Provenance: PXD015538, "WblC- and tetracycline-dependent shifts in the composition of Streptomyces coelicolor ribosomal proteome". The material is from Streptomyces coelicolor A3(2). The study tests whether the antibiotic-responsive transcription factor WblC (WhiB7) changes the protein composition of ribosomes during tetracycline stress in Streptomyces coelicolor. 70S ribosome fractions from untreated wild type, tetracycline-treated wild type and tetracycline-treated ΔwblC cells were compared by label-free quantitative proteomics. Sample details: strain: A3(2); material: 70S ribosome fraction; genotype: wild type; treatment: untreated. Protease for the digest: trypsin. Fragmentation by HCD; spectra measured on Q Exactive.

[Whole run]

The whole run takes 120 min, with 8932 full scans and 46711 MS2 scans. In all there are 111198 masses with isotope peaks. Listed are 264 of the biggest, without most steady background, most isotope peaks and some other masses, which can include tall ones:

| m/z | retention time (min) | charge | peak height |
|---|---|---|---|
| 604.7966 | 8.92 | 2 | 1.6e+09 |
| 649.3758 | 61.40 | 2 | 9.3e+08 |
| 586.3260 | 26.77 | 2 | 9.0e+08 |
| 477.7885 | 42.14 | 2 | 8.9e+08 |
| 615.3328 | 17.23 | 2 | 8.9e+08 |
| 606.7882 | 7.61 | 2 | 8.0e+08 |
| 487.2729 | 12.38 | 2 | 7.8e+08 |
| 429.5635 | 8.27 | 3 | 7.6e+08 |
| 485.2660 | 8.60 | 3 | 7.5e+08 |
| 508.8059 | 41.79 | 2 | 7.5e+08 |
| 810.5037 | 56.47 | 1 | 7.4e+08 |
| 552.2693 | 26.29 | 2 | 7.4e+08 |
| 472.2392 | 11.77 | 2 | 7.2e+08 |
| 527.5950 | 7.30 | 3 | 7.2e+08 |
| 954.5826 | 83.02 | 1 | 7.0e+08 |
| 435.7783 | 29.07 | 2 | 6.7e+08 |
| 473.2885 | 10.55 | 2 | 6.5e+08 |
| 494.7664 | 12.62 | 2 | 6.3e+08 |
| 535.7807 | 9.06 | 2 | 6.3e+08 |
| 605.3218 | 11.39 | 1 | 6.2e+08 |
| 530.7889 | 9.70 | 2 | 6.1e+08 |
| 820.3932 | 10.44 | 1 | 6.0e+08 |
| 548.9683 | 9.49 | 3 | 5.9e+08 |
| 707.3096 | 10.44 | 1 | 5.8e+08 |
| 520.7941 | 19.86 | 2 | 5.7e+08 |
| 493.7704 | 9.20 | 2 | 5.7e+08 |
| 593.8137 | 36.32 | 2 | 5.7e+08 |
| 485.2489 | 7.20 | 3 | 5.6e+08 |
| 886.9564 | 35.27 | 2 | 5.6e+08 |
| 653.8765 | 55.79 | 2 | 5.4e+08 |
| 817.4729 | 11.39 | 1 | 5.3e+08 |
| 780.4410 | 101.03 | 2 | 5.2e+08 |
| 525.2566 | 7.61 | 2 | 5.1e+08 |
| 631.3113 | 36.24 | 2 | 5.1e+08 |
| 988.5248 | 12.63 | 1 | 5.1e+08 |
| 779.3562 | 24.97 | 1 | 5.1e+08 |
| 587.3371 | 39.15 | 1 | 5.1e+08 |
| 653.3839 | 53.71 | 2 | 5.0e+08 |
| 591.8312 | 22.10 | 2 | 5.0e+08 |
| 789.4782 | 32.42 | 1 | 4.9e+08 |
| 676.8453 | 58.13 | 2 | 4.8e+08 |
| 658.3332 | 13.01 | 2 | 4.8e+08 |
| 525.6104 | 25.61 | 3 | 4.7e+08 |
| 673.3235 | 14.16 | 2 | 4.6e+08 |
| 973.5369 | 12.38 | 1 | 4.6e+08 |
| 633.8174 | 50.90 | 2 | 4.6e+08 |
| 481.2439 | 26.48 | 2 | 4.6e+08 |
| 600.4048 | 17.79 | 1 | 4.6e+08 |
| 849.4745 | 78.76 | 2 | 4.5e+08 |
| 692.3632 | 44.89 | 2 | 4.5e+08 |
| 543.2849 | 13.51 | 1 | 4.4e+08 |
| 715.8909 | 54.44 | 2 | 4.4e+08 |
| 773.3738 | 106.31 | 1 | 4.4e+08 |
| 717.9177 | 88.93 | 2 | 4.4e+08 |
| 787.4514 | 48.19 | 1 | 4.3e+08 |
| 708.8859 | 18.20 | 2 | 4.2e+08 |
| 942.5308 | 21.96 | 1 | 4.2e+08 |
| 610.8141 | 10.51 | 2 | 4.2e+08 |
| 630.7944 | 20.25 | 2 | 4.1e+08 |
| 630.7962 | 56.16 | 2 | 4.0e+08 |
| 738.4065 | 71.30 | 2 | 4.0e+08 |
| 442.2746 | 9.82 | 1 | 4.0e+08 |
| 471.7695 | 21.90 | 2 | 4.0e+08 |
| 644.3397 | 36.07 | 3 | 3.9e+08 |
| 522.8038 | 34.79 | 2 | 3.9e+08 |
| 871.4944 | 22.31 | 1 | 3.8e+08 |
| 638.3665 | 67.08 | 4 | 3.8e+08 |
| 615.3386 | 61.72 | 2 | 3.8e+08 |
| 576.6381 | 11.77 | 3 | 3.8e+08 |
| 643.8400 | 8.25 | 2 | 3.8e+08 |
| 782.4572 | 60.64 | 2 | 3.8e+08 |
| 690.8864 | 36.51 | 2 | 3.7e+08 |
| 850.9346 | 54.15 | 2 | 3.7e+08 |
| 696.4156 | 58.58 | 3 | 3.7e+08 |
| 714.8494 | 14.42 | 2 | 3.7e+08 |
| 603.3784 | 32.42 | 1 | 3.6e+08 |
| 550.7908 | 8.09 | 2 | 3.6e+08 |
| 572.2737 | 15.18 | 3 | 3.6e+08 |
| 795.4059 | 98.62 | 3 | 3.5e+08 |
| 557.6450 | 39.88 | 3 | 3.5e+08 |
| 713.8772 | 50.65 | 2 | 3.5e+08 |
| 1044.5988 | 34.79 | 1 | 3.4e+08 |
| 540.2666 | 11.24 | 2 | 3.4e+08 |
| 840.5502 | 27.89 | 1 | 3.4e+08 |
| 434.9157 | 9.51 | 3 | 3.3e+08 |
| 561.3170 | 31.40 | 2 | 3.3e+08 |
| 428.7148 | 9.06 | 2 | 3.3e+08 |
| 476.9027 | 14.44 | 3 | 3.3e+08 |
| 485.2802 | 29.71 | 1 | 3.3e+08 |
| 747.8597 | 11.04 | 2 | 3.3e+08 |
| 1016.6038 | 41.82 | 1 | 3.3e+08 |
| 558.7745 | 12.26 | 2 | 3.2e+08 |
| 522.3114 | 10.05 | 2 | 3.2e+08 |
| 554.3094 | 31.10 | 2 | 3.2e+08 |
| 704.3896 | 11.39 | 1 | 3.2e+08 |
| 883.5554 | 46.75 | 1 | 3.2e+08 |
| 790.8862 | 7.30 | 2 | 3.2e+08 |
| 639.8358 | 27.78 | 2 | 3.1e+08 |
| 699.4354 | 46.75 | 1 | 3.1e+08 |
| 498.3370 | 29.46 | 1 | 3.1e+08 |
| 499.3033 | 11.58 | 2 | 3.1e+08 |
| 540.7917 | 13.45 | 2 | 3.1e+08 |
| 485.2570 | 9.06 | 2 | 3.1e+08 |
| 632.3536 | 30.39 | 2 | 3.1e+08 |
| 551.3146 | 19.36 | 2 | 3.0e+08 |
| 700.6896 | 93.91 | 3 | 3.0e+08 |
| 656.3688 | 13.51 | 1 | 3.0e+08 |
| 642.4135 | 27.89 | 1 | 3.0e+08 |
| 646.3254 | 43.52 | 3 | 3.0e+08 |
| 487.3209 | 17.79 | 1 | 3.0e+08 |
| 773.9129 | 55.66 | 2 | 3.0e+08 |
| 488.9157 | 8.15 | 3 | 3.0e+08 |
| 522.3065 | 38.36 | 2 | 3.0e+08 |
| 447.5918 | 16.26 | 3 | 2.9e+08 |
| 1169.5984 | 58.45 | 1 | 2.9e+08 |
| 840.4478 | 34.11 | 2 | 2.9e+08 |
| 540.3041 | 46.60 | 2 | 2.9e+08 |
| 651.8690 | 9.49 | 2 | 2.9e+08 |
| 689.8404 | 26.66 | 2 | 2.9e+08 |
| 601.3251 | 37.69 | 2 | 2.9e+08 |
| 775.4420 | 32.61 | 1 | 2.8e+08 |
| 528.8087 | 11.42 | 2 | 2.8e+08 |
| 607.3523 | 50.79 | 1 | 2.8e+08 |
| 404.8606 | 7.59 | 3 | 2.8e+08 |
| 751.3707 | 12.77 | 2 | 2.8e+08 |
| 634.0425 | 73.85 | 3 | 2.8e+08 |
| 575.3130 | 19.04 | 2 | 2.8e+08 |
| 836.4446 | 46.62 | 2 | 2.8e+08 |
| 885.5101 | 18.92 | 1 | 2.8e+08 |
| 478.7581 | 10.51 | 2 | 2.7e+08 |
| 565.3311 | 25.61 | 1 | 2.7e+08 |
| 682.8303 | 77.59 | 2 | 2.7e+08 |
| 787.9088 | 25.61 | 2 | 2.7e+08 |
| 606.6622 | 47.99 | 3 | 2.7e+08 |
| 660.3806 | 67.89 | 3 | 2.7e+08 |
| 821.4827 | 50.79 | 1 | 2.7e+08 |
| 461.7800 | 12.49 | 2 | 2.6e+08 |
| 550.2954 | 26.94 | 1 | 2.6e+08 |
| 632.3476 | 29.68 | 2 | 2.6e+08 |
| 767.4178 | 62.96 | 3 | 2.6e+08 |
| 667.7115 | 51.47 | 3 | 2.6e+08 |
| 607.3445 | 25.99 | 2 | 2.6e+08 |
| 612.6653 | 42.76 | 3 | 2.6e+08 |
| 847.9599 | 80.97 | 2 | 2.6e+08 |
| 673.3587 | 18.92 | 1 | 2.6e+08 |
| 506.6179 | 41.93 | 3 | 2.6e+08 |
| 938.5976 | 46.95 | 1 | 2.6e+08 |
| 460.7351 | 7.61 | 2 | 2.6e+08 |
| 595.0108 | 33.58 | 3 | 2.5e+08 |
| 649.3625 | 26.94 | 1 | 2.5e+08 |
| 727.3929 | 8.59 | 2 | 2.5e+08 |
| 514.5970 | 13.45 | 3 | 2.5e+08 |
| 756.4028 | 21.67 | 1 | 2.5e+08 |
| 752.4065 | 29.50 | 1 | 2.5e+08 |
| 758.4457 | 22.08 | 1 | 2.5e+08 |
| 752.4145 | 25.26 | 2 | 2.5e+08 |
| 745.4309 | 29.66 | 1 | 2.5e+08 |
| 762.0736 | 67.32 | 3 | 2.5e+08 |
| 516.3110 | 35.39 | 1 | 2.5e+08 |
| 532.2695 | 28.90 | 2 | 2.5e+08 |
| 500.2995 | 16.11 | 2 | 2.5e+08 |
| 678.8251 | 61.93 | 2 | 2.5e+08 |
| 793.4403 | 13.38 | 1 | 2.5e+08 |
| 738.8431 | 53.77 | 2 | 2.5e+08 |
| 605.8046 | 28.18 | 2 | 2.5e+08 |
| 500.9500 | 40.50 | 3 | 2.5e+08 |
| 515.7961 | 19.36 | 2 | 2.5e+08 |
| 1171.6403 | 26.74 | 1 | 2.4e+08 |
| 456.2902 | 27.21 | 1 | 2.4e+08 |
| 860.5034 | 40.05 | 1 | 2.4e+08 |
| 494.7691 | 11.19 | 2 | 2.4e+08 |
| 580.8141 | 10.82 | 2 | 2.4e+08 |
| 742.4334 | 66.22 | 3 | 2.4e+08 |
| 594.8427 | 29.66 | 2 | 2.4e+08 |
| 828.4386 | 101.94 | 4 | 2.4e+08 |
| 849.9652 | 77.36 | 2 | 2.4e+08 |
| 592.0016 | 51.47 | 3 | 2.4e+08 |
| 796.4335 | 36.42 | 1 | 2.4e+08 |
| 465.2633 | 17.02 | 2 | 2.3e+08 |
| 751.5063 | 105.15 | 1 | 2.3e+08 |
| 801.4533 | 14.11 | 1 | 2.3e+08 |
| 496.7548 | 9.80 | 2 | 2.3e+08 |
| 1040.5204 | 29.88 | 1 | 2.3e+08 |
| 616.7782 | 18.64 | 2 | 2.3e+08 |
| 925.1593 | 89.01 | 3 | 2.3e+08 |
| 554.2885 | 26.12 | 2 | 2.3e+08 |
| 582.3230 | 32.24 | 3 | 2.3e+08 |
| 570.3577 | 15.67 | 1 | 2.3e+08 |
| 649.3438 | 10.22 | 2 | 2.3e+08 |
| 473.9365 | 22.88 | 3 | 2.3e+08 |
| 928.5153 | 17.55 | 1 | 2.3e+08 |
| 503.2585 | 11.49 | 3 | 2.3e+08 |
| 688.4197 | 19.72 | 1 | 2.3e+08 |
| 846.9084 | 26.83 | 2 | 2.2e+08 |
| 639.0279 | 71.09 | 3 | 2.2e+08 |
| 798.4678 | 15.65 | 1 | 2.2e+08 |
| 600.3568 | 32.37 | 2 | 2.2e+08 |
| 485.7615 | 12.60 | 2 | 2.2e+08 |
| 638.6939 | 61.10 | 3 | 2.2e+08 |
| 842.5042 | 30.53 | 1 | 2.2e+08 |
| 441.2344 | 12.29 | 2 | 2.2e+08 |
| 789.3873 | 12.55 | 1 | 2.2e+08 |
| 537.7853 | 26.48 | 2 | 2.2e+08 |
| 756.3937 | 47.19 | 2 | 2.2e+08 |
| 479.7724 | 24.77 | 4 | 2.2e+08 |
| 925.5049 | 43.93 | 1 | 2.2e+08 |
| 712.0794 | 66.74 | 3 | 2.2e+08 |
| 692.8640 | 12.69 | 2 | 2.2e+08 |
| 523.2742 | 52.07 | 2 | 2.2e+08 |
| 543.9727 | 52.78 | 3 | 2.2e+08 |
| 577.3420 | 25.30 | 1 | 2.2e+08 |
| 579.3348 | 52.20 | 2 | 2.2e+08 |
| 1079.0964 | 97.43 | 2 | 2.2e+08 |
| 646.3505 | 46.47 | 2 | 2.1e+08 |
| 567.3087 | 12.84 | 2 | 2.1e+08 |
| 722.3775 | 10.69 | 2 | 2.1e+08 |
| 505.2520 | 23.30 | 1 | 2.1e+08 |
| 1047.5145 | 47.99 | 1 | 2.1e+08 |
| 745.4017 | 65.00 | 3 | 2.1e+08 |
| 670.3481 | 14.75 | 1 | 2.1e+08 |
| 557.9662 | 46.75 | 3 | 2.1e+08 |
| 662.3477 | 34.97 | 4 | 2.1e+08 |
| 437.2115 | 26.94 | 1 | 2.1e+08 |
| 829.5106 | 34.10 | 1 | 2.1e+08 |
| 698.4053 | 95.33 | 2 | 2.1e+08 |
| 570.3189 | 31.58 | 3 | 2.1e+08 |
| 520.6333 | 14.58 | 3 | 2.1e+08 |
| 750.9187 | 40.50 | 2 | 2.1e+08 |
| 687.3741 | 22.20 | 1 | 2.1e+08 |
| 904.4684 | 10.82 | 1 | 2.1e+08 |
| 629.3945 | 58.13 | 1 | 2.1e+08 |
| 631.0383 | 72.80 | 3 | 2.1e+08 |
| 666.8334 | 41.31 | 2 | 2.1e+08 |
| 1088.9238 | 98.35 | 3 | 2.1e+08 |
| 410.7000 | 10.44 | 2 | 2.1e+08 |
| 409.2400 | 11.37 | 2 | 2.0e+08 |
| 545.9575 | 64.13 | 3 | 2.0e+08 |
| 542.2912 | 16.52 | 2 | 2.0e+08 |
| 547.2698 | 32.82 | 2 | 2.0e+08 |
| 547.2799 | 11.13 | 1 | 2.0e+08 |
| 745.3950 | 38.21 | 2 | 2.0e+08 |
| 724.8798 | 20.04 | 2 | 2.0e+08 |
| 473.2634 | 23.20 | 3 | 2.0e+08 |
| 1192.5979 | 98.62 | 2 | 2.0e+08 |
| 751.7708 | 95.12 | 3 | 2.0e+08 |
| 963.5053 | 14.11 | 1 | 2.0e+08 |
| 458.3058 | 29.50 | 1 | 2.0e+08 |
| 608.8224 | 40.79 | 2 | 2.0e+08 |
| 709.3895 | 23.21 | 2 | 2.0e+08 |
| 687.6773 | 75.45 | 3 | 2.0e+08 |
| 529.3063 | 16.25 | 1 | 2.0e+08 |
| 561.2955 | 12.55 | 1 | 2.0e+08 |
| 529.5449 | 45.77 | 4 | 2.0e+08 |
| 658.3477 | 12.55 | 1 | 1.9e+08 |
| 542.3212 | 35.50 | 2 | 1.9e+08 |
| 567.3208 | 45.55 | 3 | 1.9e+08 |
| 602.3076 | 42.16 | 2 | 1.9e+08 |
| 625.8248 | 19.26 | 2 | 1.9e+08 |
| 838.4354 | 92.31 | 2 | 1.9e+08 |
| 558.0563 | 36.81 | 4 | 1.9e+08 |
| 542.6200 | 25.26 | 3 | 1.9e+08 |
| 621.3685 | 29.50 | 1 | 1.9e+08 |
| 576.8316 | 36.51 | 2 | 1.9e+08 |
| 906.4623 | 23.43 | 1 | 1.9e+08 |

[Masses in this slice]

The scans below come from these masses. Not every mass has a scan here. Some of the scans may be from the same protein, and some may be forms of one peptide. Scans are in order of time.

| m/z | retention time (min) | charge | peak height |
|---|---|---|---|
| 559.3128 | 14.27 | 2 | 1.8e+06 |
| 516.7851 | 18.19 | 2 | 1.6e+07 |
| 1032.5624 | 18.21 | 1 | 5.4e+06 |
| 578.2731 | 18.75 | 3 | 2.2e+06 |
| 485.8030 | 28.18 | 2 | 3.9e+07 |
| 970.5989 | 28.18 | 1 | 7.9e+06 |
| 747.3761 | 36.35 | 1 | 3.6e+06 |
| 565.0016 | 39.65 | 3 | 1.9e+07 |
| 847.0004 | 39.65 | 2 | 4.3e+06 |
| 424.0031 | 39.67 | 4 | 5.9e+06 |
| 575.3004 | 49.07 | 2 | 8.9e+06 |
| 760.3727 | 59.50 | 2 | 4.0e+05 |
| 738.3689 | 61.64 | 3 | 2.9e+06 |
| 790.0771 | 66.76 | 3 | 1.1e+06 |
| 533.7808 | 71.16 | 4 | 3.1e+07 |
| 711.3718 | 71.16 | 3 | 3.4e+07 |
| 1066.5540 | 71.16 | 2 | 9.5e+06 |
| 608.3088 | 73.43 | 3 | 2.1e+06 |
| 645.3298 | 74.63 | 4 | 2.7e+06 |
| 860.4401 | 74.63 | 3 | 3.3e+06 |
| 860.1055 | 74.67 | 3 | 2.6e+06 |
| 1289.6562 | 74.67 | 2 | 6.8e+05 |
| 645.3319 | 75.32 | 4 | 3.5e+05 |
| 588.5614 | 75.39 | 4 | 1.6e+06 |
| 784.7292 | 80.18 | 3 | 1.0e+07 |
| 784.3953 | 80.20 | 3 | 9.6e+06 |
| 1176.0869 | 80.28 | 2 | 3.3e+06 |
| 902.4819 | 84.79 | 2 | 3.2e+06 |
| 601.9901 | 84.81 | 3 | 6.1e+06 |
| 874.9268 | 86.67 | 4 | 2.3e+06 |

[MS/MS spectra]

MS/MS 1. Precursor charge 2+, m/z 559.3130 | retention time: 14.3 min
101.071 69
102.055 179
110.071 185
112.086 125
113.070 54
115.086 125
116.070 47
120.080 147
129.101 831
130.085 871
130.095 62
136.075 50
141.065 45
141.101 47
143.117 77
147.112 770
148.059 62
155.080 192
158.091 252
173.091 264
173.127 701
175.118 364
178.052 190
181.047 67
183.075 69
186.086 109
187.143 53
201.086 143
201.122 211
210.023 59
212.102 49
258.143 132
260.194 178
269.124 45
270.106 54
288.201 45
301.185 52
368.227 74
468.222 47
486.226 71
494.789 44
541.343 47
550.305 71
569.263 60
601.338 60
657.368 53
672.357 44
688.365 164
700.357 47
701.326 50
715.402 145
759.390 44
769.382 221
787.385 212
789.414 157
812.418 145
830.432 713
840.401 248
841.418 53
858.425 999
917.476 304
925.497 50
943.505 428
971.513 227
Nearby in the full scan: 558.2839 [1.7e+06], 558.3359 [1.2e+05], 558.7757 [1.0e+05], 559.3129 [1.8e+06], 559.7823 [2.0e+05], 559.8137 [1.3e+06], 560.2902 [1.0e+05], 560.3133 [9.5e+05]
Candidate: EAERTISAIK
Probability: 0.95
Other contenders: -
Protein: SsrA-binding protein (smpB, Q9L1S9)
Fragment ions:
a1: 102.06
immonium R-NH3: 112.09
y1-H2O: 129.10
y1-NH3: 130.09
y1: 147.11
a2: 173.09
b2-H2O: 183.08
b2: 201.09
y2: 260.19
b4-H2O: 468.22
b4: 486.23
y9 2+: 494.79
parent-H2O 2+: 550.31
b5-H2O: 569.26
b6: 700.36
a7: 759.39
b7-H2O: 769.38
b7: 787.39
a8: 830.43
b8: 858.43
b9: 971.51

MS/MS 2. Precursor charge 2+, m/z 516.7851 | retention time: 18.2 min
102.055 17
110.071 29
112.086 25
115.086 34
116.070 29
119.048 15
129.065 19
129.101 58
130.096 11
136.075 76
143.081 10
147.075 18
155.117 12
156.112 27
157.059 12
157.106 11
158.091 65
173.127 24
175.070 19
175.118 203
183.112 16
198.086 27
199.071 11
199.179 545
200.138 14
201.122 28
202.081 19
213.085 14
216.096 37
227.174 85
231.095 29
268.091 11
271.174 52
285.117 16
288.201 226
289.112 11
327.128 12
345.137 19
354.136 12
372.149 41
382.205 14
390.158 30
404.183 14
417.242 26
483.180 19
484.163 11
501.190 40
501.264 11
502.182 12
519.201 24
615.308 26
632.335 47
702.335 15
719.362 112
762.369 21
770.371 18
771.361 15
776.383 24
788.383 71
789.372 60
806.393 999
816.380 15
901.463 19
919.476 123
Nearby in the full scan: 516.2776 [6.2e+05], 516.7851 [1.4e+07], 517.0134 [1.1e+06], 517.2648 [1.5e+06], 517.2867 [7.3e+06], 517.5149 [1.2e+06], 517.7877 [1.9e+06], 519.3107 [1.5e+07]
Candidate: IISSNTELR
Probability: 0.99
Other contenders: -
Protein: ATP synthase subunit delta (atpH, Q9K4D6)
Fragment ions:
immonium E: 102.06
immonium R-NH3: 112.09
SS-CO internal: 147.08
SS-H2O internal: 157.06
y1-H2O: 157.11
y1-NH3: 158.09
IS-CO internal: 173.13
SS internal: 175.07
y1: 175.12
IS-H2O internal: 183.11
NT-H2O internal: 198.09
a2: 199.18
IS internal: 201.12
SN internal: 202.08
TE-H2O internal: 213.09
NT internal: 216.10
b2: 227.17
TE internal: 231.10
y2-NH3: 271.17
y2: 288.20
SSN internal: 289.11
NTE-H2O internal: 327.13
NTE internal: 345.14
SSNT internal: 390.16
y3: 417.24
y4-NH3: 501.26
y5-NH3: 615.31
y5: 632.34
y6-NH3: 702.34
y6: 719.36
y7-H2O: 788.38
y7-NH3: 789.37
y7: 806.39
y8-H2O: 901.46
y8: 919.48

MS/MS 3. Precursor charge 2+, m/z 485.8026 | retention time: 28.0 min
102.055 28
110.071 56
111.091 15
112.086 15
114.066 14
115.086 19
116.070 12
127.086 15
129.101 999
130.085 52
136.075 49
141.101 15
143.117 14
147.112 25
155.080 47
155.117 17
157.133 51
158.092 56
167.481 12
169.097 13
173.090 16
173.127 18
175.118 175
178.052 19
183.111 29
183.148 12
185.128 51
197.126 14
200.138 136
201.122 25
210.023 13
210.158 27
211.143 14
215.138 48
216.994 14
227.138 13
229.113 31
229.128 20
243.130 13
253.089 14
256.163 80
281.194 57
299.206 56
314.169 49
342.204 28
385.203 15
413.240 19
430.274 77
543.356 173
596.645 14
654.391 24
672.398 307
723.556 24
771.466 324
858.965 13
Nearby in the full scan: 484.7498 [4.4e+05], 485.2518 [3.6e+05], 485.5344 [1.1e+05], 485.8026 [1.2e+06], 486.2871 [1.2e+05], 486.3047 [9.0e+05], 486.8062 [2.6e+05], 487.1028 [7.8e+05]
Candidate: AKVEIALAR
Probability: 0.99
Other contenders: -
Protein: SsrA-binding protein (smpB, Q9L1S9)
Fragment ions:
immonium E: 102.06
immonium R-NH3: 112.09
IA-CO internal: 157.13
y1-NH3: 158.09
y1: 175.12
b2-NH3: 183.11
IA internal: 185.13
b2: 200.14
EI-CO internal: 215.14
y2-NH3: 229.13
EI internal: 243.13
ALA internal: 256.16
b3-H2O: 281.19
b3: 299.21
EIA internal: 314.17
y4: 430.27
y5: 543.36
y6-H2O: 654.39
y6: 672.40
y7: 771.47

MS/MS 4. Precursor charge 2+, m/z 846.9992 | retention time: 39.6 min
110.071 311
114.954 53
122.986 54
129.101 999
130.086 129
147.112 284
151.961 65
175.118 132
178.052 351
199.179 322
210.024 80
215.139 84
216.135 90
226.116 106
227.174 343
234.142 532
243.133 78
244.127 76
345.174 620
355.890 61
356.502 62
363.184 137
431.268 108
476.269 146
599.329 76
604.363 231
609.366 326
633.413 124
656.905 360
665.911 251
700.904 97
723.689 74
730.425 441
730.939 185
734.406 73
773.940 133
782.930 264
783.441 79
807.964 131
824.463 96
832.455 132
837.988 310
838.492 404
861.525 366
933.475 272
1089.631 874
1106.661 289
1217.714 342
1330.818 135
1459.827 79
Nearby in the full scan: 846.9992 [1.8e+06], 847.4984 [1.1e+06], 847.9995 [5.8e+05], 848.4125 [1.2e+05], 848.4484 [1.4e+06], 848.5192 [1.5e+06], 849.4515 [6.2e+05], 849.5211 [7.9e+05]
Candidate: LLLHRVEIDKLESK
Probability: 0.99
Other contenders: -
Protein: SsrA-binding protein (smpB, Q9L1S9)
Fragment ions:
immonium H: 110.07
y1-H2O: 129.10
y1-NH3: 130.09
y1: 147.11
a2: 199.18
EI-CO internal: 215.14
y2-H2O: 216.14
b2: 227.17
y2: 234.14
EI internal: 243.13
DK internal: 244.13
y3-H2O: 345.17
y3: 363.18
b7 2+: 431.27
y4: 476.27
y5: 604.36
b10 2+: 609.37
b5: 633.41
b11-H2O 2+: 656.91
b11 2+: 665.91
b12 2+: 730.43
b13 2+: 773.94
y7: 832.46
parent-H2O 2+: 837.99
parent-NH3 2+: 838.49
b7: 861.53
b9: 1089.63
b10: 1217.71
b11: 1330.82
b12: 1459.83

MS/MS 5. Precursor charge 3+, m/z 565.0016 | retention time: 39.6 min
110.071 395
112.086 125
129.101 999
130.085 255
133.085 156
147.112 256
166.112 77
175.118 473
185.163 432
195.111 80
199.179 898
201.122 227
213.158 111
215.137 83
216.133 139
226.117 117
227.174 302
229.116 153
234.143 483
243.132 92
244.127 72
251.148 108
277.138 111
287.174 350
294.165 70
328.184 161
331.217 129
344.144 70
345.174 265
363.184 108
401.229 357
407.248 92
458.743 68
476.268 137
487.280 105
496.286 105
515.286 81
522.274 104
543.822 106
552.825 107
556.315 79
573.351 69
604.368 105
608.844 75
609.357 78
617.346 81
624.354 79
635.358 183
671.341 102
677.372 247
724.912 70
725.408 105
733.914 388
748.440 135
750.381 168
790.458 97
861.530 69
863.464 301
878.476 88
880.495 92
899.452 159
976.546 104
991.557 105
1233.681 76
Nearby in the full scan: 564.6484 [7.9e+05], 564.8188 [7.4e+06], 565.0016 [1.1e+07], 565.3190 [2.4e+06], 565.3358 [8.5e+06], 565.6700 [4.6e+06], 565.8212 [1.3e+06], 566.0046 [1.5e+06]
Same neutral mass as scan 4, in a different charge state and at about the same time. Recurring here: that scan's b2, b7, y1, y2, y3, y4 and y5.
Candidate: LLLHRVEIDKLESK
Probability: 0.99
Other contenders: -
Protein: SsrA-binding protein (smpB, Q9L1S9)
Fragment ions:
immonium H: 110.07
immonium R-NH3: 112.09
y1-H2O: 129.10
y1-NH3: 130.09
y1: 147.11
a2: 199.18
y2-H2O: 216.13
b2: 227.17
y2: 234.14
y3-H2O: 345.17
y3: 363.18
LHR internal: 407.25
y4: 476.27
HRVE internal: 522.27
y5: 604.37
y10 2+: 608.84
y11 2+: 677.37
y12-H2O 2+: 724.91
y12-NH3 2+: 725.41
y12 2+: 733.91
y13 2+: 790.46
b7: 861.53

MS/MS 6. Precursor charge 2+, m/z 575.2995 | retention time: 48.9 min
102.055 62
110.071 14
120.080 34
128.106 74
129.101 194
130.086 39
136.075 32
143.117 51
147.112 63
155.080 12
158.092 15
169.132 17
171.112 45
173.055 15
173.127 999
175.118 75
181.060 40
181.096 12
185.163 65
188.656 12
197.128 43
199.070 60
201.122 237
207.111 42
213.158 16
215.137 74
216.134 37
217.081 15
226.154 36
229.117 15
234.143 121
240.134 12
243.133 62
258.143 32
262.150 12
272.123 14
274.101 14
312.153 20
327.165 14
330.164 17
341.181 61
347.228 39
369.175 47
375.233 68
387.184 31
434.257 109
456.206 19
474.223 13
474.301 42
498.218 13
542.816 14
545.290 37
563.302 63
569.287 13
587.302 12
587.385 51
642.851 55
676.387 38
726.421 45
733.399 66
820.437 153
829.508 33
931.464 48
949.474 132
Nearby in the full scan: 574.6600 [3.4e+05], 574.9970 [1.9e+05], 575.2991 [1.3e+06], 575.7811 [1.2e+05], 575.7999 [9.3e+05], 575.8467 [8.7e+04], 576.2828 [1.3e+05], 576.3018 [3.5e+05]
Candidate: SLESGLESLSK
Probability: 0.99
Other contenders: -
Protein: ATP synthase subunit delta (atpH, Q9K4D6)
Fragment ions:
immonium E: 102.06
y1-H2O: 129.10
y1-NH3: 130.09
GL-CO internal: 143.12
y1: 147.11
GL internal: 171.11
a2: 173.13
ES-H2O internal: 199.07
b2: 201.12
LE-CO internal: 215.14
y2-H2O: 216.13
ES internal: 217.08
y2: 234.14
SGL-H2O internal: 240.13
LE internal: 243.13
SGL internal: 258.14
ESG internal: 274.10
b3-H2O: 312.15
b3: 330.16
y3: 347.23
LESG internal: 387.18
y4: 434.26
b5-H2O: 456.21
b5: 474.22
y5-H2O: 545.29
y5: 563.30
b6-H2O: 569.29
b6: 587.30
y6: 676.39
y7: 733.40
y8: 820.44
y9-H2O: 931.46
y9: 949.47

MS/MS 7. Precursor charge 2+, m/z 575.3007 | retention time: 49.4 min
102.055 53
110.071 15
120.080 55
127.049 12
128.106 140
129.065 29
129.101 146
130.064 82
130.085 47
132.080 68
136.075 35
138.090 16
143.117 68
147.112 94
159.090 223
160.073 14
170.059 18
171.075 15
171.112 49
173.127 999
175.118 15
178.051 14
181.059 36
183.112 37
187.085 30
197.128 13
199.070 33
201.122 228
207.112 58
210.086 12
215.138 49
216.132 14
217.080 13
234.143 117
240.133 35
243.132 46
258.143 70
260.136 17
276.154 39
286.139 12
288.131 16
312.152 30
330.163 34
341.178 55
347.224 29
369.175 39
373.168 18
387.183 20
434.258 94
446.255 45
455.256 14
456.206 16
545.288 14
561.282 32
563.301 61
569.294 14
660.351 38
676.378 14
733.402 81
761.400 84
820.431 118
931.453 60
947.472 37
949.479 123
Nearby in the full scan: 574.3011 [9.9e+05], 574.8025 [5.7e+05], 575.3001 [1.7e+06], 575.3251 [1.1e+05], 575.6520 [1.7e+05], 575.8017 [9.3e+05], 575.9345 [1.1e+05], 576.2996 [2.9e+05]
Same precursor as scan 6. Recurring here: scan 6's y2, y3, y4, y5, y6, y7, y8 and y9.
Candidate: SLESGLESLSK
Probability: 0.99
Other contenders: -
Protein: ATP synthase subunit delta (atpH, Q9K4D6)
Fragment ions:
immonium E: 102.06
y1-H2O: 129.10
y1-NH3: 130.09
GL-CO internal: 143.12
y1: 147.11
GL internal: 171.11
a2: 173.13
b2-H2O: 183.11
ES-H2O internal: 199.07
b2: 201.12
LE-CO internal: 215.14
y2-H2O: 216.13
ES internal: 217.08
y2: 234.14
SGL-H2O internal: 240.13
LE internal: 243.13
SGL internal: 258.14
b3-H2O: 312.15
b3: 330.16
y3: 347.22
LESG internal: 387.18
y4: 434.26
b5-H2O: 456.21
y5-H2O: 545.29
y5: 563.30
b6-H2O: 569.29
y6: 676.38
y7: 733.40
y8: 820.43
y9-H2O: 931.45
y9: 949.48

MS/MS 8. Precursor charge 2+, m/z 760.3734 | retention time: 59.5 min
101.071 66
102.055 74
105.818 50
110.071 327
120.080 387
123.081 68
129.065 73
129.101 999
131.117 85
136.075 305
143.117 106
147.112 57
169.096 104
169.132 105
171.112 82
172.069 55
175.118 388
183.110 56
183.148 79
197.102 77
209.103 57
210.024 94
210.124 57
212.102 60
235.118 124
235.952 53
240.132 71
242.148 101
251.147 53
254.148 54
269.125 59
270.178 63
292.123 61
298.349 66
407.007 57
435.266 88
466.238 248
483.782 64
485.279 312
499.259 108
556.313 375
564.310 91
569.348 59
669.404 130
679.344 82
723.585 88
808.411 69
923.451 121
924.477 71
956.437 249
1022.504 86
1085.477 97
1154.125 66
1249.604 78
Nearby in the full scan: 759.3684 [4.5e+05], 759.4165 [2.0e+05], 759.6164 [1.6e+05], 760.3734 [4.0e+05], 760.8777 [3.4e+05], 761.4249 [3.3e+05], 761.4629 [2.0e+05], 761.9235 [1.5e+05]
Candidate: [+57.0215]-GRLDNVEDELFR
Probability: 0.40
Other contenders: GRLD[+57.0215]NVEDELFR [0.20]; something unlisted [0.40]
Protein: ATP synthase subunit delta (atpH, Q9K4D6), if the peptide is right
Fragment ions, assuming the first:
immonium E: 102.06
immonium F: 120.08
y1: 175.12
y3: 435.27
b4: 499.26
y4: 564.31
b8: 956.44
b9: 1085.48
y10: 1249.60

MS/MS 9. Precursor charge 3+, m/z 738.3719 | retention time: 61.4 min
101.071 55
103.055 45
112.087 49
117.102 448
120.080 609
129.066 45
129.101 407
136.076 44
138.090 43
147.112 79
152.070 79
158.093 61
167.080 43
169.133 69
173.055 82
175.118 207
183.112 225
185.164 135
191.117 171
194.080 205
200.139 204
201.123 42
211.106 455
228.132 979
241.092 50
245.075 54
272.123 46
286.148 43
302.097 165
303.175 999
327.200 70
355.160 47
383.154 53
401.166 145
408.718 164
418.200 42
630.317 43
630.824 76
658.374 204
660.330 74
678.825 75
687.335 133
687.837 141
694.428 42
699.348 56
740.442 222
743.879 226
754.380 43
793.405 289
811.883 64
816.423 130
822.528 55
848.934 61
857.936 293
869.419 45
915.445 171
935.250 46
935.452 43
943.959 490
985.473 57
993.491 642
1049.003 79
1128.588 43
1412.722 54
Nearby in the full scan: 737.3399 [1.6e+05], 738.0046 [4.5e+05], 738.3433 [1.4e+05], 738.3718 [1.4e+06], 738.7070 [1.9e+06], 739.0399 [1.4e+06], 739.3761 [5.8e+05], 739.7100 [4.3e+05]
Candidate: VQVGDEVINGSIADRLEDAGR
Probability: 0.99
Other contenders: -
Protein: ATP synthase subunit delta (atpH, Q9K4D6)
Fragment ions:
immonium Q: 101.07
immonium R-NH3: 112.09
AG internal: 129.07
y1-NH3: 158.09
GD internal: 173.06
y1: 175.12
SI-H2O internal: 183.11
a2: 200.14
SI internal: 201.12
b2-NH3: 211.11
b2: 228.13
DE internal: 245.08
VGD internal: 272.12
y3-NH3: 286.15
GDE internal: 302.10
y3: 303.18
b3: 327.20
VGDE internal: 401.17
y7 2+: 408.72
y4: 418.20
y12 2+: 630.32
y6: 660.33
y13-NH3 2+: 678.83
y13 2+: 687.34
y13 2+ isotope: 687.84
y14 2+: 743.88
y15 2+: 793.41
y7: 816.42
y16-H2O 2+: 848.93
y16 2+: 857.94
y17 2+: 915.45
y18-NH3 2+: 935.45
y18 2+: 943.96
y9-NH3: 985.47
y19 2+: 993.49
y20-NH3 2+: 1049.00

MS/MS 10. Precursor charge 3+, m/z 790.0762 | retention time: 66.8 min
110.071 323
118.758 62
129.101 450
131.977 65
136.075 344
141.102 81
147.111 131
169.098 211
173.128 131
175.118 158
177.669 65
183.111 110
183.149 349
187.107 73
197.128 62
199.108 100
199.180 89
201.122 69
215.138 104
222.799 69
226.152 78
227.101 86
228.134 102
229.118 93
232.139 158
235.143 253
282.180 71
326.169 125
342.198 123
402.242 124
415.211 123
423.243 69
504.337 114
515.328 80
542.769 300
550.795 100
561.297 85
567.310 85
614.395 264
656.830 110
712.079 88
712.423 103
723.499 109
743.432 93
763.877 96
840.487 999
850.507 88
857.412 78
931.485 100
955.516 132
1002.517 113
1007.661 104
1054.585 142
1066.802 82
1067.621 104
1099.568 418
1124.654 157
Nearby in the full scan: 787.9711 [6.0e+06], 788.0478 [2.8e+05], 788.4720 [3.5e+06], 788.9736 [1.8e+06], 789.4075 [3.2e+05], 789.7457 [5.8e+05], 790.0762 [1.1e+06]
Candidate: VYGRPM[+15.9949]HLNLDVDPEVLGGIR as its M+2 isotope
Probability: 0.95
Other contenders: -
Protein: ATP synthase subunit delta (atpH, Q9K4D6)
Fragment ions:
immonium H: 110.07
immonium Y: 136.08
y1: 175.12
PE-CO internal: 199.11
LD-CO internal: 201.12
PE internal: 227.10
LN internal: 228.13
LD internal: 229.12
a2: 235.14
PEV internal: 326.17
EVL internal: 342.20
y4: 402.24
y5: 515.33
b9 2+: 542.77
y6: 614.40
b11 2+: 656.83
y7: 743.43
b13 2+: 763.88
y8: 840.49
b7: 857.41
y9: 955.52
b18-H2O 2+: 1002.52
y10: 1054.59

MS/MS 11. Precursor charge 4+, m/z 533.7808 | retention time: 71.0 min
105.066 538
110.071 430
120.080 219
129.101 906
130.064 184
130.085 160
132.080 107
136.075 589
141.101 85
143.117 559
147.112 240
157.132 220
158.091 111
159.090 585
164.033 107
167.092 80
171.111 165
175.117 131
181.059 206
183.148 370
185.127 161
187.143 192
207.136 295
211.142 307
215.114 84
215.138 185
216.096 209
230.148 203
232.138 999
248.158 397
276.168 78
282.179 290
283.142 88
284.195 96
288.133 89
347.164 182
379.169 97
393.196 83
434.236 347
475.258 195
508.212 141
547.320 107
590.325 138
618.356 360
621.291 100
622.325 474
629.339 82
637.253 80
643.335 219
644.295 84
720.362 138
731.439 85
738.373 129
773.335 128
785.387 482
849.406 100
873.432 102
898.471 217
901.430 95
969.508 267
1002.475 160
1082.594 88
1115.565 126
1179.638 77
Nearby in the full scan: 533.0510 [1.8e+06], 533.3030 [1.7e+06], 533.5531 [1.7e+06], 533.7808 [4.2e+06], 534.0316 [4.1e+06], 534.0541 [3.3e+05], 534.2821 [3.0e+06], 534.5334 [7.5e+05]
Candidate: SQETGHTIVPLALYFKDGR
Probability: 0.99
Other contenders: -
Protein: SsrA-binding protein (smpB, Q9L1S9)
Fragment ions:
immonium H: 110.07
immonium F: 120.08
immonium Y: 136.08
y1-NH3: 158.09
y4 3+: 159.09
y1: 175.12
y2-NH3: 215.11
b2: 216.10
y2: 232.14
PLA internal: 282.18
y3: 347.16
y6 2+: 393.20
y4: 475.26
y10 2+: 590.33
y5: 622.33
y6: 785.39
y7: 898.47
y8: 969.51
y9: 1082.59
y10: 1179.64
Further peaks fit a co-eluting peptide: GLITKEERTQELIAIWTK (4+), giving y1 147.11, b2 171.11, y2 248.16, b3 284.20, y3 434.24, y4 547.32, y5 618.36, y6 731.44

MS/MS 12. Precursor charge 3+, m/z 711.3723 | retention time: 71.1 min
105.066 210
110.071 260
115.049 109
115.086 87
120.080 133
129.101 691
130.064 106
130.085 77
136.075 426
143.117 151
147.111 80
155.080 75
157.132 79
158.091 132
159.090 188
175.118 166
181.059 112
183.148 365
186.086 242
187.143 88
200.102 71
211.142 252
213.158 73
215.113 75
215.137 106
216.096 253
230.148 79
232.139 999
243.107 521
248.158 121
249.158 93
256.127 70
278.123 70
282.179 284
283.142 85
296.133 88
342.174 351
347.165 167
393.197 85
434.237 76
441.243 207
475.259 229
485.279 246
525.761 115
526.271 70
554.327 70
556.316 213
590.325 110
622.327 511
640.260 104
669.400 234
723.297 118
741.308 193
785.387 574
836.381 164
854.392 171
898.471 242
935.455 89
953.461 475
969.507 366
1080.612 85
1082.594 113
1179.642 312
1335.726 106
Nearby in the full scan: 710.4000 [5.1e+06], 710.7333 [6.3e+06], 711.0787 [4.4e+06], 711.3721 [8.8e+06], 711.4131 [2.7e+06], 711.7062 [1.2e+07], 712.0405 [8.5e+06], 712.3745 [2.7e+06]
Same neutral mass as scan 11, in a different charge state and at about the same time. Shared peaks include scan 11's y5, y6, y6 2+, y7, y8, y9, y10 and y10 2+.
Candidate: SQETGHTIVPLALYFKDGR
Probability: 0.99
Other contenders: -
Protein: SsrA-binding protein (smpB, Q9L1S9)
Fragment ions:
immonium H: 110.07
immonium F: 120.08
immonium Y: 136.08
y1-NH3: 158.09
y1: 175.12
PL-CO internal: 183.15
TI-CO internal: 187.14
PL internal: 211.14
IV internal: 213.16
y2-NH3: 215.11
TI internal: 215.14
b2: 216.10
y2: 232.14
TGH-H2O internal: 278.12
PLA internal: 282.18
TGH internal: 296.13
y3: 347.17
y6 2+: 393.20
y4: 475.26
b10 2+: 525.76
y10 2+: 590.33
y5: 622.33
b6: 640.26
b7-H2O: 723.30
b7: 741.31
y6: 785.39
b8-H2O: 836.38
b8: 854.39
y7: 898.47
b9-H2O: 935.46
b9: 953.46
y8: 969.51
y9: 1082.59
y10: 1179.64

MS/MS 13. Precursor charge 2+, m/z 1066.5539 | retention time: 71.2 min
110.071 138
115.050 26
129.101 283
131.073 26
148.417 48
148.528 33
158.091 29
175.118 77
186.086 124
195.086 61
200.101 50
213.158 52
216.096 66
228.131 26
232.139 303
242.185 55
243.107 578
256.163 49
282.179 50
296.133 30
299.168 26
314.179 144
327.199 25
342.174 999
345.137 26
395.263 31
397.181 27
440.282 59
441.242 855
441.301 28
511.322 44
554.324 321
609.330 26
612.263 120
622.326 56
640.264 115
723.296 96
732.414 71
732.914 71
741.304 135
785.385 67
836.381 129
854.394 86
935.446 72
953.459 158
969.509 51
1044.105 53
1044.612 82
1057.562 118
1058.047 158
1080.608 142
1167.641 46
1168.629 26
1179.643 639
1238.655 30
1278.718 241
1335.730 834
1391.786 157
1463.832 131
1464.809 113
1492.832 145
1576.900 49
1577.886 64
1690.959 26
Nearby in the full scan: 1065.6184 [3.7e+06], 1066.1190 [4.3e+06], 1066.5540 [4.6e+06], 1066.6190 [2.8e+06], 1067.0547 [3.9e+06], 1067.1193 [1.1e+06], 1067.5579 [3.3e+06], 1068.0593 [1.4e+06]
The same neutral mass as scan 11, in a different charge state and at about the same time. The peaks in common include scan 11's b2, y1, y2, y5, y6, y8 and y10.
Candidate: SQETGHTIVPLALYFKDGR
Probability: 0.99
Other contenders: -
Protein: SsrA-binding protein (smpB, Q9L1S9)
Fragment ions:
immonium H: 110.07
y1-NH3: 158.09
y1: 175.12
b2: 216.10
y2: 232.14
PLA internal: 282.18
TGH internal: 296.13
b3: 345.14
PLAL internal: 395.26
TGHT internal: 397.18
y5: 622.33
b6: 640.26
b7-H2O: 723.30
b7: 741.30
y6: 785.39
b8-H2O: 836.38
b8: 854.39
b9-H2O: 935.45
b9: 953.46
y8: 969.51
parent-NH3 2+: 1058.05
y10: 1179.64
y11: 1278.72
y12: 1391.79
y13: 1492.83

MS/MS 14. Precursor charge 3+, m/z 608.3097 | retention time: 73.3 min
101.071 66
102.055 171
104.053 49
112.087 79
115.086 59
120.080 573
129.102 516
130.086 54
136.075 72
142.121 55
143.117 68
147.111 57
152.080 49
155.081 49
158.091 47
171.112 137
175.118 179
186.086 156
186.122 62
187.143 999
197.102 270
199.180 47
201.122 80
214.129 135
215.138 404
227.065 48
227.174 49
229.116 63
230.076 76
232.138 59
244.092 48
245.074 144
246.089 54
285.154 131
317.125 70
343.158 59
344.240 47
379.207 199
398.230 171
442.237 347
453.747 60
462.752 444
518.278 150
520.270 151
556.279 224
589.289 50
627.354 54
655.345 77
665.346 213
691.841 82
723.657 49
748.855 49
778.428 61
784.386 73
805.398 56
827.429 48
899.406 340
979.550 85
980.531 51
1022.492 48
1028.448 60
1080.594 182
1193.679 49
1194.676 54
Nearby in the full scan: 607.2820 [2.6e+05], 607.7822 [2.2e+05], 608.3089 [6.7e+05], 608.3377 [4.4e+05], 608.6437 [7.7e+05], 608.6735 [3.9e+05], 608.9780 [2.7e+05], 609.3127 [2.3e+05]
Candidate: GRLDNVEDELFRFGR
Probability: 0.99
Other contenders: -
Protein: ATP synthase subunit delta (atpH, Q9K4D6)
Fragment ions:
immonium E: 102.06
immonium R-NH3: 112.09
immonium F: 120.08
y1-NH3: 158.09
y1: 175.12
b2-NH3: 197.10
LD-CO internal: 201.12
b2: 214.13
ED-H2O internal: 227.07
LD internal: 229.12
DN internal: 230.08
y2: 232.14
ED internal: 245.07
LDN internal: 343.16
y3: 379.21
y6 2+: 398.23
b4: 442.24
y7-H2O 2+: 453.75
y7 2+: 462.75
y4-NH3: 518.28
y8 2+: 520.27
b5: 556.28
a6: 627.35
b6: 655.35
y5-NH3: 665.35
y12 2+: 748.86
y6-NH3: 778.43
b7: 784.39
y13 2+: 805.40
b8: 899.41
y8-NH3: 1022.49
b9: 1028.45

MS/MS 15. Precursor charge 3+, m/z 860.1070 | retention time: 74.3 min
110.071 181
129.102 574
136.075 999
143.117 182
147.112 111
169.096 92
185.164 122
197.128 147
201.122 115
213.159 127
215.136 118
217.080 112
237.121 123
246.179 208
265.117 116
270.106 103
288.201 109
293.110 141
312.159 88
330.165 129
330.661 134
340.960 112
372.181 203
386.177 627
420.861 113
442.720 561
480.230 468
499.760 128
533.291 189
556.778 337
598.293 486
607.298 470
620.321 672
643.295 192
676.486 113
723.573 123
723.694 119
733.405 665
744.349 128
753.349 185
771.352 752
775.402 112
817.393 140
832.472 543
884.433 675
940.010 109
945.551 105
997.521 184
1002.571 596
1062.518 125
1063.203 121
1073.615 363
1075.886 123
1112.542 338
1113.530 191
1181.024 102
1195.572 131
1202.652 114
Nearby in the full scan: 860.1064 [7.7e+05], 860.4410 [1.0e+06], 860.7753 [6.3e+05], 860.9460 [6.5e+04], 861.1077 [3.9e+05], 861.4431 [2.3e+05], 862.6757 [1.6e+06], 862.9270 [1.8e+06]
Candidate: ARHDYQILDTYEAGLVLSGTEVK
Probability: 0.99
Other contenders: -
Protein: SsrA-binding protein (smpB, Q9L1S9)
Fragment ions:
immonium H: 110.07
y1-H2O: 129.10
immonium Y: 136.08
y1: 147.11
LV-CO internal: 185.16
LS internal: 201.12
LV internal: 213.16
DT internal: 217.08
TY-CO internal: 237.12
y2: 246.18
TY internal: 265.12
YE internal: 293.11
LDT internal: 330.17
b6 2+: 386.18
b7 2+: 442.72
b4: 480.23
y5: 533.29
b9 2+: 556.78
b10-H2O 2+: 598.29
b10 2+: 607.30
y6: 620.32
b5: 643.30
y7: 733.41
b12-H2O 2+: 744.35
b12 2+: 753.35
b6: 771.35
y8: 832.47
b7: 884.43
y9: 945.55
b8: 997.52
y10: 1002.57
y11: 1073.62
b9: 1112.54
b10-H2O: 1195.57
y12: 1202.65

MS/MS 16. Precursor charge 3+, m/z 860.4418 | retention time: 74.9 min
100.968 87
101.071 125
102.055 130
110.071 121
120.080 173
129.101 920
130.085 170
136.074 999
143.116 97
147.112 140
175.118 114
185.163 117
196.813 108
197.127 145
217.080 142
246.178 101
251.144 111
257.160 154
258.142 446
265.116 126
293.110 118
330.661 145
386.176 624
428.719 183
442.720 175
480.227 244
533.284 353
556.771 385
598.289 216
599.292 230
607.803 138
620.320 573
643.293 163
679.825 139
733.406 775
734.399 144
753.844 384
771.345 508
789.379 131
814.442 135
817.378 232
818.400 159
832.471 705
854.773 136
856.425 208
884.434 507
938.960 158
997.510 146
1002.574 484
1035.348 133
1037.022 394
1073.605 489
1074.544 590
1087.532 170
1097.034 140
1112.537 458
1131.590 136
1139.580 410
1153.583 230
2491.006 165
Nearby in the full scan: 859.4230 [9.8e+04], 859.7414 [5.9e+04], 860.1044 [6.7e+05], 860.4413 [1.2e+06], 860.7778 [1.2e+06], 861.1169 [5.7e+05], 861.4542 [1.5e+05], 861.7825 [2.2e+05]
Candidate: ARHDYQILDTYEAGLVLSGTEVK as its M+1 isotope
Probability: 0.99
Other contenders: -
Protein: SsrA-binding protein (smpB, Q9L1S9)
Fragment ions:
immonium Q: 101.07
immonium E: 102.06
immonium H: 110.07
y1-H2O: 129.10
y1-NH3: 130.09
immonium Y: 136.07
y1: 147.11
DT internal: 217.08
y2: 246.18
y5-H2O 2+: 258.14
TY internal: 265.12
YE internal: 293.11
b6 2+: 386.18
b7 2+: 442.72
b4: 480.23
y5: 533.28
b9 2+: 556.77
b10-H2O 2+: 598.29
y6: 620.32
b5: 643.29
b11-H2O 2+: 679.83
y7: 733.41
b6: 771.35
b14 2+: 817.38
y8: 832.47
b7: 884.43
b8: 997.51
y10: 1002.57
y11: 1073.61
b9: 1112.54

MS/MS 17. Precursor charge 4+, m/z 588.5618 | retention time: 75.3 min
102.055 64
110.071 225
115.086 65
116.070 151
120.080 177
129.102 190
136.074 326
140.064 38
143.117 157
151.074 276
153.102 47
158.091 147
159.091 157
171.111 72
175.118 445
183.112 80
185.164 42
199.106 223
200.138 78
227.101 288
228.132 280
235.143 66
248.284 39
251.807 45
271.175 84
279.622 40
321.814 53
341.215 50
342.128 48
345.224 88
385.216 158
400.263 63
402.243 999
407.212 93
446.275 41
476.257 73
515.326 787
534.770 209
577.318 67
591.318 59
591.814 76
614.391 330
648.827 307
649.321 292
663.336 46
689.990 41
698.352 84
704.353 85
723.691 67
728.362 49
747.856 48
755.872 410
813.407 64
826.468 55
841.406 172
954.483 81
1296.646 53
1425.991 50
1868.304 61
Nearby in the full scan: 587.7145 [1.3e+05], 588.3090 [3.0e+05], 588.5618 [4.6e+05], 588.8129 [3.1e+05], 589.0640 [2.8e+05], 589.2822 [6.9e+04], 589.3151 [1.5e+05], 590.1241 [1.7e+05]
Candidate: VYGRPMHLNLDVDPEVLGGIR as its M+1 isotope
Probability: 0.99
Other contenders: -
Protein: ATP synthase subunit delta (atpH, Q9K4D6)
Fragment ions:
immonium E: 102.06
immonium H: 110.07
immonium Y: 136.07
LG-CO internal: 143.12
y1-NH3: 158.09
LG internal: 171.11
y1: 175.12
PE-CO internal: 199.11
LN-CO internal: 200.14
PE internal: 227.10
LN internal: 228.13
a2: 235.14
y2-NH3: 271.18
LNL internal: 341.22
DPE internal: 342.13
y3: 345.22
y4-NH3: 385.22
y4: 402.24
b4: 476.26
y5: 515.33
b9 2+: 534.77
b10 2+: 591.32
y6: 614.39
b11 2+: 648.83
b12 2+: 698.35
b6: 704.35
b13 2+: 755.87
a7: 813.41
b7: 841.41
b8: 954.48
b11: 1296.65

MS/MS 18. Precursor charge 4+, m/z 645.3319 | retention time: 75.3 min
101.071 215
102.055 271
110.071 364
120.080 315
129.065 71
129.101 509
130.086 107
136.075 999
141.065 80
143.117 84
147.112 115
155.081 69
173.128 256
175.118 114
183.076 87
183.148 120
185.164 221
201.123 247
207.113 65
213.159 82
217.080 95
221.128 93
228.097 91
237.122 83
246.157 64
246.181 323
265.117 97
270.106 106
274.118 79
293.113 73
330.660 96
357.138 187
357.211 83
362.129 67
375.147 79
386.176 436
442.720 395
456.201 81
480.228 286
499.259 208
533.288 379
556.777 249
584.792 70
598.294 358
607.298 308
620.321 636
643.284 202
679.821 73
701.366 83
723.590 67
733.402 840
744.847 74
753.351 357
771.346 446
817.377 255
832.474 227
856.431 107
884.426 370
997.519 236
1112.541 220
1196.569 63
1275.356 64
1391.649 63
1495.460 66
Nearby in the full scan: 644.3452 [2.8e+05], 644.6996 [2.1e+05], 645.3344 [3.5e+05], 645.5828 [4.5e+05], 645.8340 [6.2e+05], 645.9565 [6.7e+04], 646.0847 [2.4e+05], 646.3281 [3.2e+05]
The same neutral mass as scan 15, in a different charge state. Shared peaks include that scan's b10 2+, b12 2+, y1, y2, y5, y6, y7 and y8.
Candidate: ARHDYQILDTYEAGLVLSGTEVK
Probability: 0.99
Other contenders: -
Protein: SsrA-binding protein (smpB, Q9L1S9)
Fragment ions:
immonium Q: 101.07
immonium E: 102.06
immonium H: 110.07
AG internal: 129.07
y1-H2O: 129.10
y1-NH3: 130.09
immonium Y: 136.08
y1: 147.11
LS-CO internal: 173.13
LV-CO internal: 185.16
LS internal: 201.12
LV internal: 213.16
DT internal: 217.08
TY-CO internal: 237.12
y2: 246.18
TY internal: 265.12
YE internal: 293.11
y3-H2O: 357.21
SGTE internal: 375.15
b6 2+: 386.18
b7 2+: 442.72
b4: 480.23
b8 2+: 499.26
y5: 533.29
b9 2+: 556.78
b10-H2O 2+: 598.29
b10 2+: 607.30
y6: 620.32
b5: 643.28
b11-H2O 2+: 679.82
y7: 733.40
b12-NH3 2+: 744.85
b12 2+: 753.35
b6: 771.35
b14 2+: 817.38
y8: 832.47
a7: 856.43
b7: 884.43
b8: 997.52
b9: 1112.54
b10-NH3: 1196.57

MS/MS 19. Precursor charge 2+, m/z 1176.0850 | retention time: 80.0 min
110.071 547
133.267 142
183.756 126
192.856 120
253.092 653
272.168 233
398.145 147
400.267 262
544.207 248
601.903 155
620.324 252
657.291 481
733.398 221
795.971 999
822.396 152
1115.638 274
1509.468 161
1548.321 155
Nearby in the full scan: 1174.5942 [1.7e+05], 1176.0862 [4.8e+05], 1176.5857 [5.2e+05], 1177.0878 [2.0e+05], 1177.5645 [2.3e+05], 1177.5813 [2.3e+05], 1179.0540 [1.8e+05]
Compared with scan 18, this peptide measures about 227.14 Da lighter. The peaks in common include scan 18's y6 and y7. Shifted by that mass: that scan's b4 to 253.09 (b2 here), b6 to 544.21 (b4 here), b7 to 657.29 (b5 here).
Candidate: HDYQILDTYEAGLVLSGTEVK
Probability: 0.90
Other contenders: -
Protein: SsrA-binding protein (smpB, Q9L1S9)
Fragment ions:
immonium H: 110.07
b2: 253.09
b3-H2O: 398.15
b4: 544.21
y6: 620.32
b5: 657.29
y7: 733.40

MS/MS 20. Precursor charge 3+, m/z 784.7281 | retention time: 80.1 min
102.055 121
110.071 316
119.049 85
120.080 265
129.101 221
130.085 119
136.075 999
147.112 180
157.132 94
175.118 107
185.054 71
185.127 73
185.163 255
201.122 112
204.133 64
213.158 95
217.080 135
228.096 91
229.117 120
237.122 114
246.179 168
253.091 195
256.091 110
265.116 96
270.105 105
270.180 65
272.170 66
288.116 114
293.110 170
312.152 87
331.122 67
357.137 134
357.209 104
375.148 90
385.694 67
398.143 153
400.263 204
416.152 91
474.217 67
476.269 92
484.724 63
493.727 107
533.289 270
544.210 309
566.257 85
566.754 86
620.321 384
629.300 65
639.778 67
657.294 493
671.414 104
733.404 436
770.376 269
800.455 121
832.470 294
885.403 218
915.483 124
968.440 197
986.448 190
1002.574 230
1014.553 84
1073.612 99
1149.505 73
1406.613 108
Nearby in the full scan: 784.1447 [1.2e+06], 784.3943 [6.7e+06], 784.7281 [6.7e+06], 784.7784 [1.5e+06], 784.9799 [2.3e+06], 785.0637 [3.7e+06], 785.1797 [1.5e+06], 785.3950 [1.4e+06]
Candidate: HDYQILDTYEAGLVLSGTEVK as its M+1 isotope
Probability: 0.99
Other contenders: -
Protein: SsrA-binding protein (smpB, Q9L1S9)
Fragment ions:
immonium E: 102.06
immonium H: 110.07
y1-H2O: 129.10
y1-NH3: 130.09
immonium Y: 136.08
y1: 147.11
LV-CO internal: 185.16
LS internal: 201.12
LV internal: 213.16
DT internal: 217.08
LD internal: 229.12
TY-CO internal: 237.12
y2: 246.18
b2: 253.09
TY internal: 265.12
GTE-H2O internal: 270.11
GLV internal: 270.18
GTE internal: 288.12
YE internal: 293.11
y3-H2O: 357.21
SGTE internal: 375.15
b6 2+: 385.69
b3-H2O: 398.14
b3: 416.15
y4: 476.27
b8-H2O 2+: 484.72
b8 2+: 493.73
y5: 533.29
b4: 544.21
b9-H2O 2+: 566.26
b9-H2O 2+ isotope: 566.75
y6: 620.32
a5: 629.30
b10 2+: 639.78
b5: 657.29
y7: 733.40
b6: 770.38
y8: 832.47
b7: 885.40
b8-H2O: 968.44
b8: 986.45
y10: 1002.57
y11: 1073.61
b9: 1149.51
b12: 1406.61

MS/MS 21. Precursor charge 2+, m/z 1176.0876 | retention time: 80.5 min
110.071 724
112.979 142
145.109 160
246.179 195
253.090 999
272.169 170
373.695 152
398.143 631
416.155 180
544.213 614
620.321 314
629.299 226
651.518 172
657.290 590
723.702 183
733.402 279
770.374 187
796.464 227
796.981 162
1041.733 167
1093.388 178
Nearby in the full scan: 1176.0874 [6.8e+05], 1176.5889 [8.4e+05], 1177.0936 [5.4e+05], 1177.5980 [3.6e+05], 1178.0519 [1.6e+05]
The same precursor as scan 19. Recurring here: scan 19's b2, b4, b5, y6 and y7.
Candidate: HDYQILDTYEAGLVLSGTEVK
Probability: 0.90
Other contenders: -
Protein: SsrA-binding protein (smpB, Q9L1S9)
Fragment ions:
immonium H: 110.07
y2: 246.18
b2: 253.09
b3-H2O: 398.14
b3: 416.16
b4: 544.21
y6: 620.32
a5: 629.30
b5: 657.29
y7: 733.40
b6: 770.37

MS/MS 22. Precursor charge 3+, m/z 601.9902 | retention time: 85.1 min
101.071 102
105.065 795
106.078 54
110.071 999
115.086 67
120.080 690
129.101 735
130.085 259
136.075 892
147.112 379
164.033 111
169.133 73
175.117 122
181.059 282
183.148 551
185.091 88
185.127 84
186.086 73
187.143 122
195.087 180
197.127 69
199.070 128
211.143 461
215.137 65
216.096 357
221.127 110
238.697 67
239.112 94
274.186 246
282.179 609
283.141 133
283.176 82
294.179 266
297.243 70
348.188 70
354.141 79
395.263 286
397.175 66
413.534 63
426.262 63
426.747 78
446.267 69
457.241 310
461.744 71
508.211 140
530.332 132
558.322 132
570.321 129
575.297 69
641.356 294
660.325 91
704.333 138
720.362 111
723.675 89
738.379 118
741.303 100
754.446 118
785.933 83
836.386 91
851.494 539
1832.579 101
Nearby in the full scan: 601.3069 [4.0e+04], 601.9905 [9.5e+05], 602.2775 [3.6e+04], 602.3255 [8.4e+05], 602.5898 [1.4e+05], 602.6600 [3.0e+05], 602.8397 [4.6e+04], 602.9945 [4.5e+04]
Relative to scan 13, this peptide measures about 328.14 Da lighter. Recurring here: scan 13's b2 and b7. Shifted by that mass: scan 13's y5 to 294.18 (y2 here), y6 to 457.24 (y3 here), y8 to 641.36 (y5 here), y10 to 851.49 (y7 here).
Candidate: SQETGHTIVPLALYFK
Probability: 0.99
Other contenders: -
Protein: SsrA-binding protein (smpB, Q9L1S9)
Fragment ions:
immonium Q: 101.07
immonium H: 110.07
immonium F: 120.08
y1-H2O: 129.10
y1-NH3: 130.09
immonium Y: 136.08
y1: 147.11
VP-CO internal: 169.13
PL-CO internal: 183.15
LA internal: 185.13
TI-CO internal: 187.14
GH internal: 195.09
VP internal: 197.13
b2-NH3: 199.07
PL internal: 211.14
TI internal: 215.14
b2: 216.10
HT internal: 239.11
PLA internal: 282.18
y2: 294.18
ALY internal: 348.19
PLAL internal: 395.26
y3: 457.24
PLALY internal: 558.32
y4: 570.32
y5: 641.36
b7: 741.30
y6: 754.45
y14-H2O 2+: 785.93
b8-H2O: 836.39
y7: 851.49

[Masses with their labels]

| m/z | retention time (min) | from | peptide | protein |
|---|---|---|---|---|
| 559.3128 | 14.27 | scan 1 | EAERTISAIK | smpB |
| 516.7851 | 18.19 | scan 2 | IISSNTELR | atpH |
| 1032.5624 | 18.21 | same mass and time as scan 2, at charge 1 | IISSNTELR | atpH |
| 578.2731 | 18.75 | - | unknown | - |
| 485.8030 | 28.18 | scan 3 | AKVEIALAR | smpB |
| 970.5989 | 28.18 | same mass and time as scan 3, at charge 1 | AKVEIALAR | smpB |
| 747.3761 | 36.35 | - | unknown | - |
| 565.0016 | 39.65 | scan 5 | LLLHRVEIDKLESK | smpB |
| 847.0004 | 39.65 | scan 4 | LLLHRVEIDKLESK | smpB |
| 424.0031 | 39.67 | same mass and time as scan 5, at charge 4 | LLLHRVEIDKLESK | smpB |
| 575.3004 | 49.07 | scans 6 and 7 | SLESGLESLSK | atpH |
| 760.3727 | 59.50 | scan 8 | [+57.0215]-GRLDNVEDELFR (only a guess) | atpH, if the peptide is right |
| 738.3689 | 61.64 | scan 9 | VQVGDEVINGSIADRLEDAGR | atpH |
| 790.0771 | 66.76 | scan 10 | VYGRPM[+15.9949]HLNLDVDPEVLGGIR as its M+2 isotope | atpH |
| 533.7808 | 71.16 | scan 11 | SQETGHTIVPLALYFKDGR | smpB |
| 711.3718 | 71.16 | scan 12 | SQETGHTIVPLALYFKDGR | smpB |
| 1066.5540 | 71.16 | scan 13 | SQETGHTIVPLALYFKDGR | smpB |
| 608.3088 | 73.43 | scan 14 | GRLDNVEDELFRFGR | atpH |
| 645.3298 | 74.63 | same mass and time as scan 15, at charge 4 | ARHDYQILDTYEAGLVLSGTEVK | smpB |
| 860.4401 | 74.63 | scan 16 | ARHDYQILDTYEAGLVLSGTEVK as its M+1 isotope | smpB |
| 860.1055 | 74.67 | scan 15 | ARHDYQILDTYEAGLVLSGTEVK | smpB |
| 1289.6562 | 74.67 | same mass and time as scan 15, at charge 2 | ARHDYQILDTYEAGLVLSGTEVK | smpB |
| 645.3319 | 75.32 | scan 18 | ARHDYQILDTYEAGLVLSGTEVK | smpB |
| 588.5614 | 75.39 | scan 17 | VYGRPMHLNLDVDPEVLGGIR as its M+1 isotope | atpH |
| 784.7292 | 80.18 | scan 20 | HDYQILDTYEAGLVLSGTEVK as its M+1 isotope | smpB |
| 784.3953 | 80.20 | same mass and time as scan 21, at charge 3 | HDYQILDTYEAGLVLSGTEVK | smpB |
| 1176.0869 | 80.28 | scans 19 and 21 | HDYQILDTYEAGLVLSGTEVK | smpB |
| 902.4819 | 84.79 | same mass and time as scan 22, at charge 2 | SQETGHTIVPLALYFK | smpB |
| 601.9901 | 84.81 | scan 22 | SQETGHTIVPLALYFK | smpB |
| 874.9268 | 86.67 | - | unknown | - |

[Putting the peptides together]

- Scans 1, 3, 4, 5, 11, 12, 13, 15, 16, 18, 19, 20, 21 and 22: 7 peptides of SsrA-binding protein (smpB, Q9L1S9). These scans cover residues 16-38, 85-126 and 145-154 of its 159 residues.
- Scans 2, 6, 7, 9, 10, 14 and 17: 5 peptides of ATP synthase subunit delta (atpH, Q9K4D6). These scans cover residues 118-141, 185-195 and 229-270 of its 274 residues. Scan 8 may belong here too.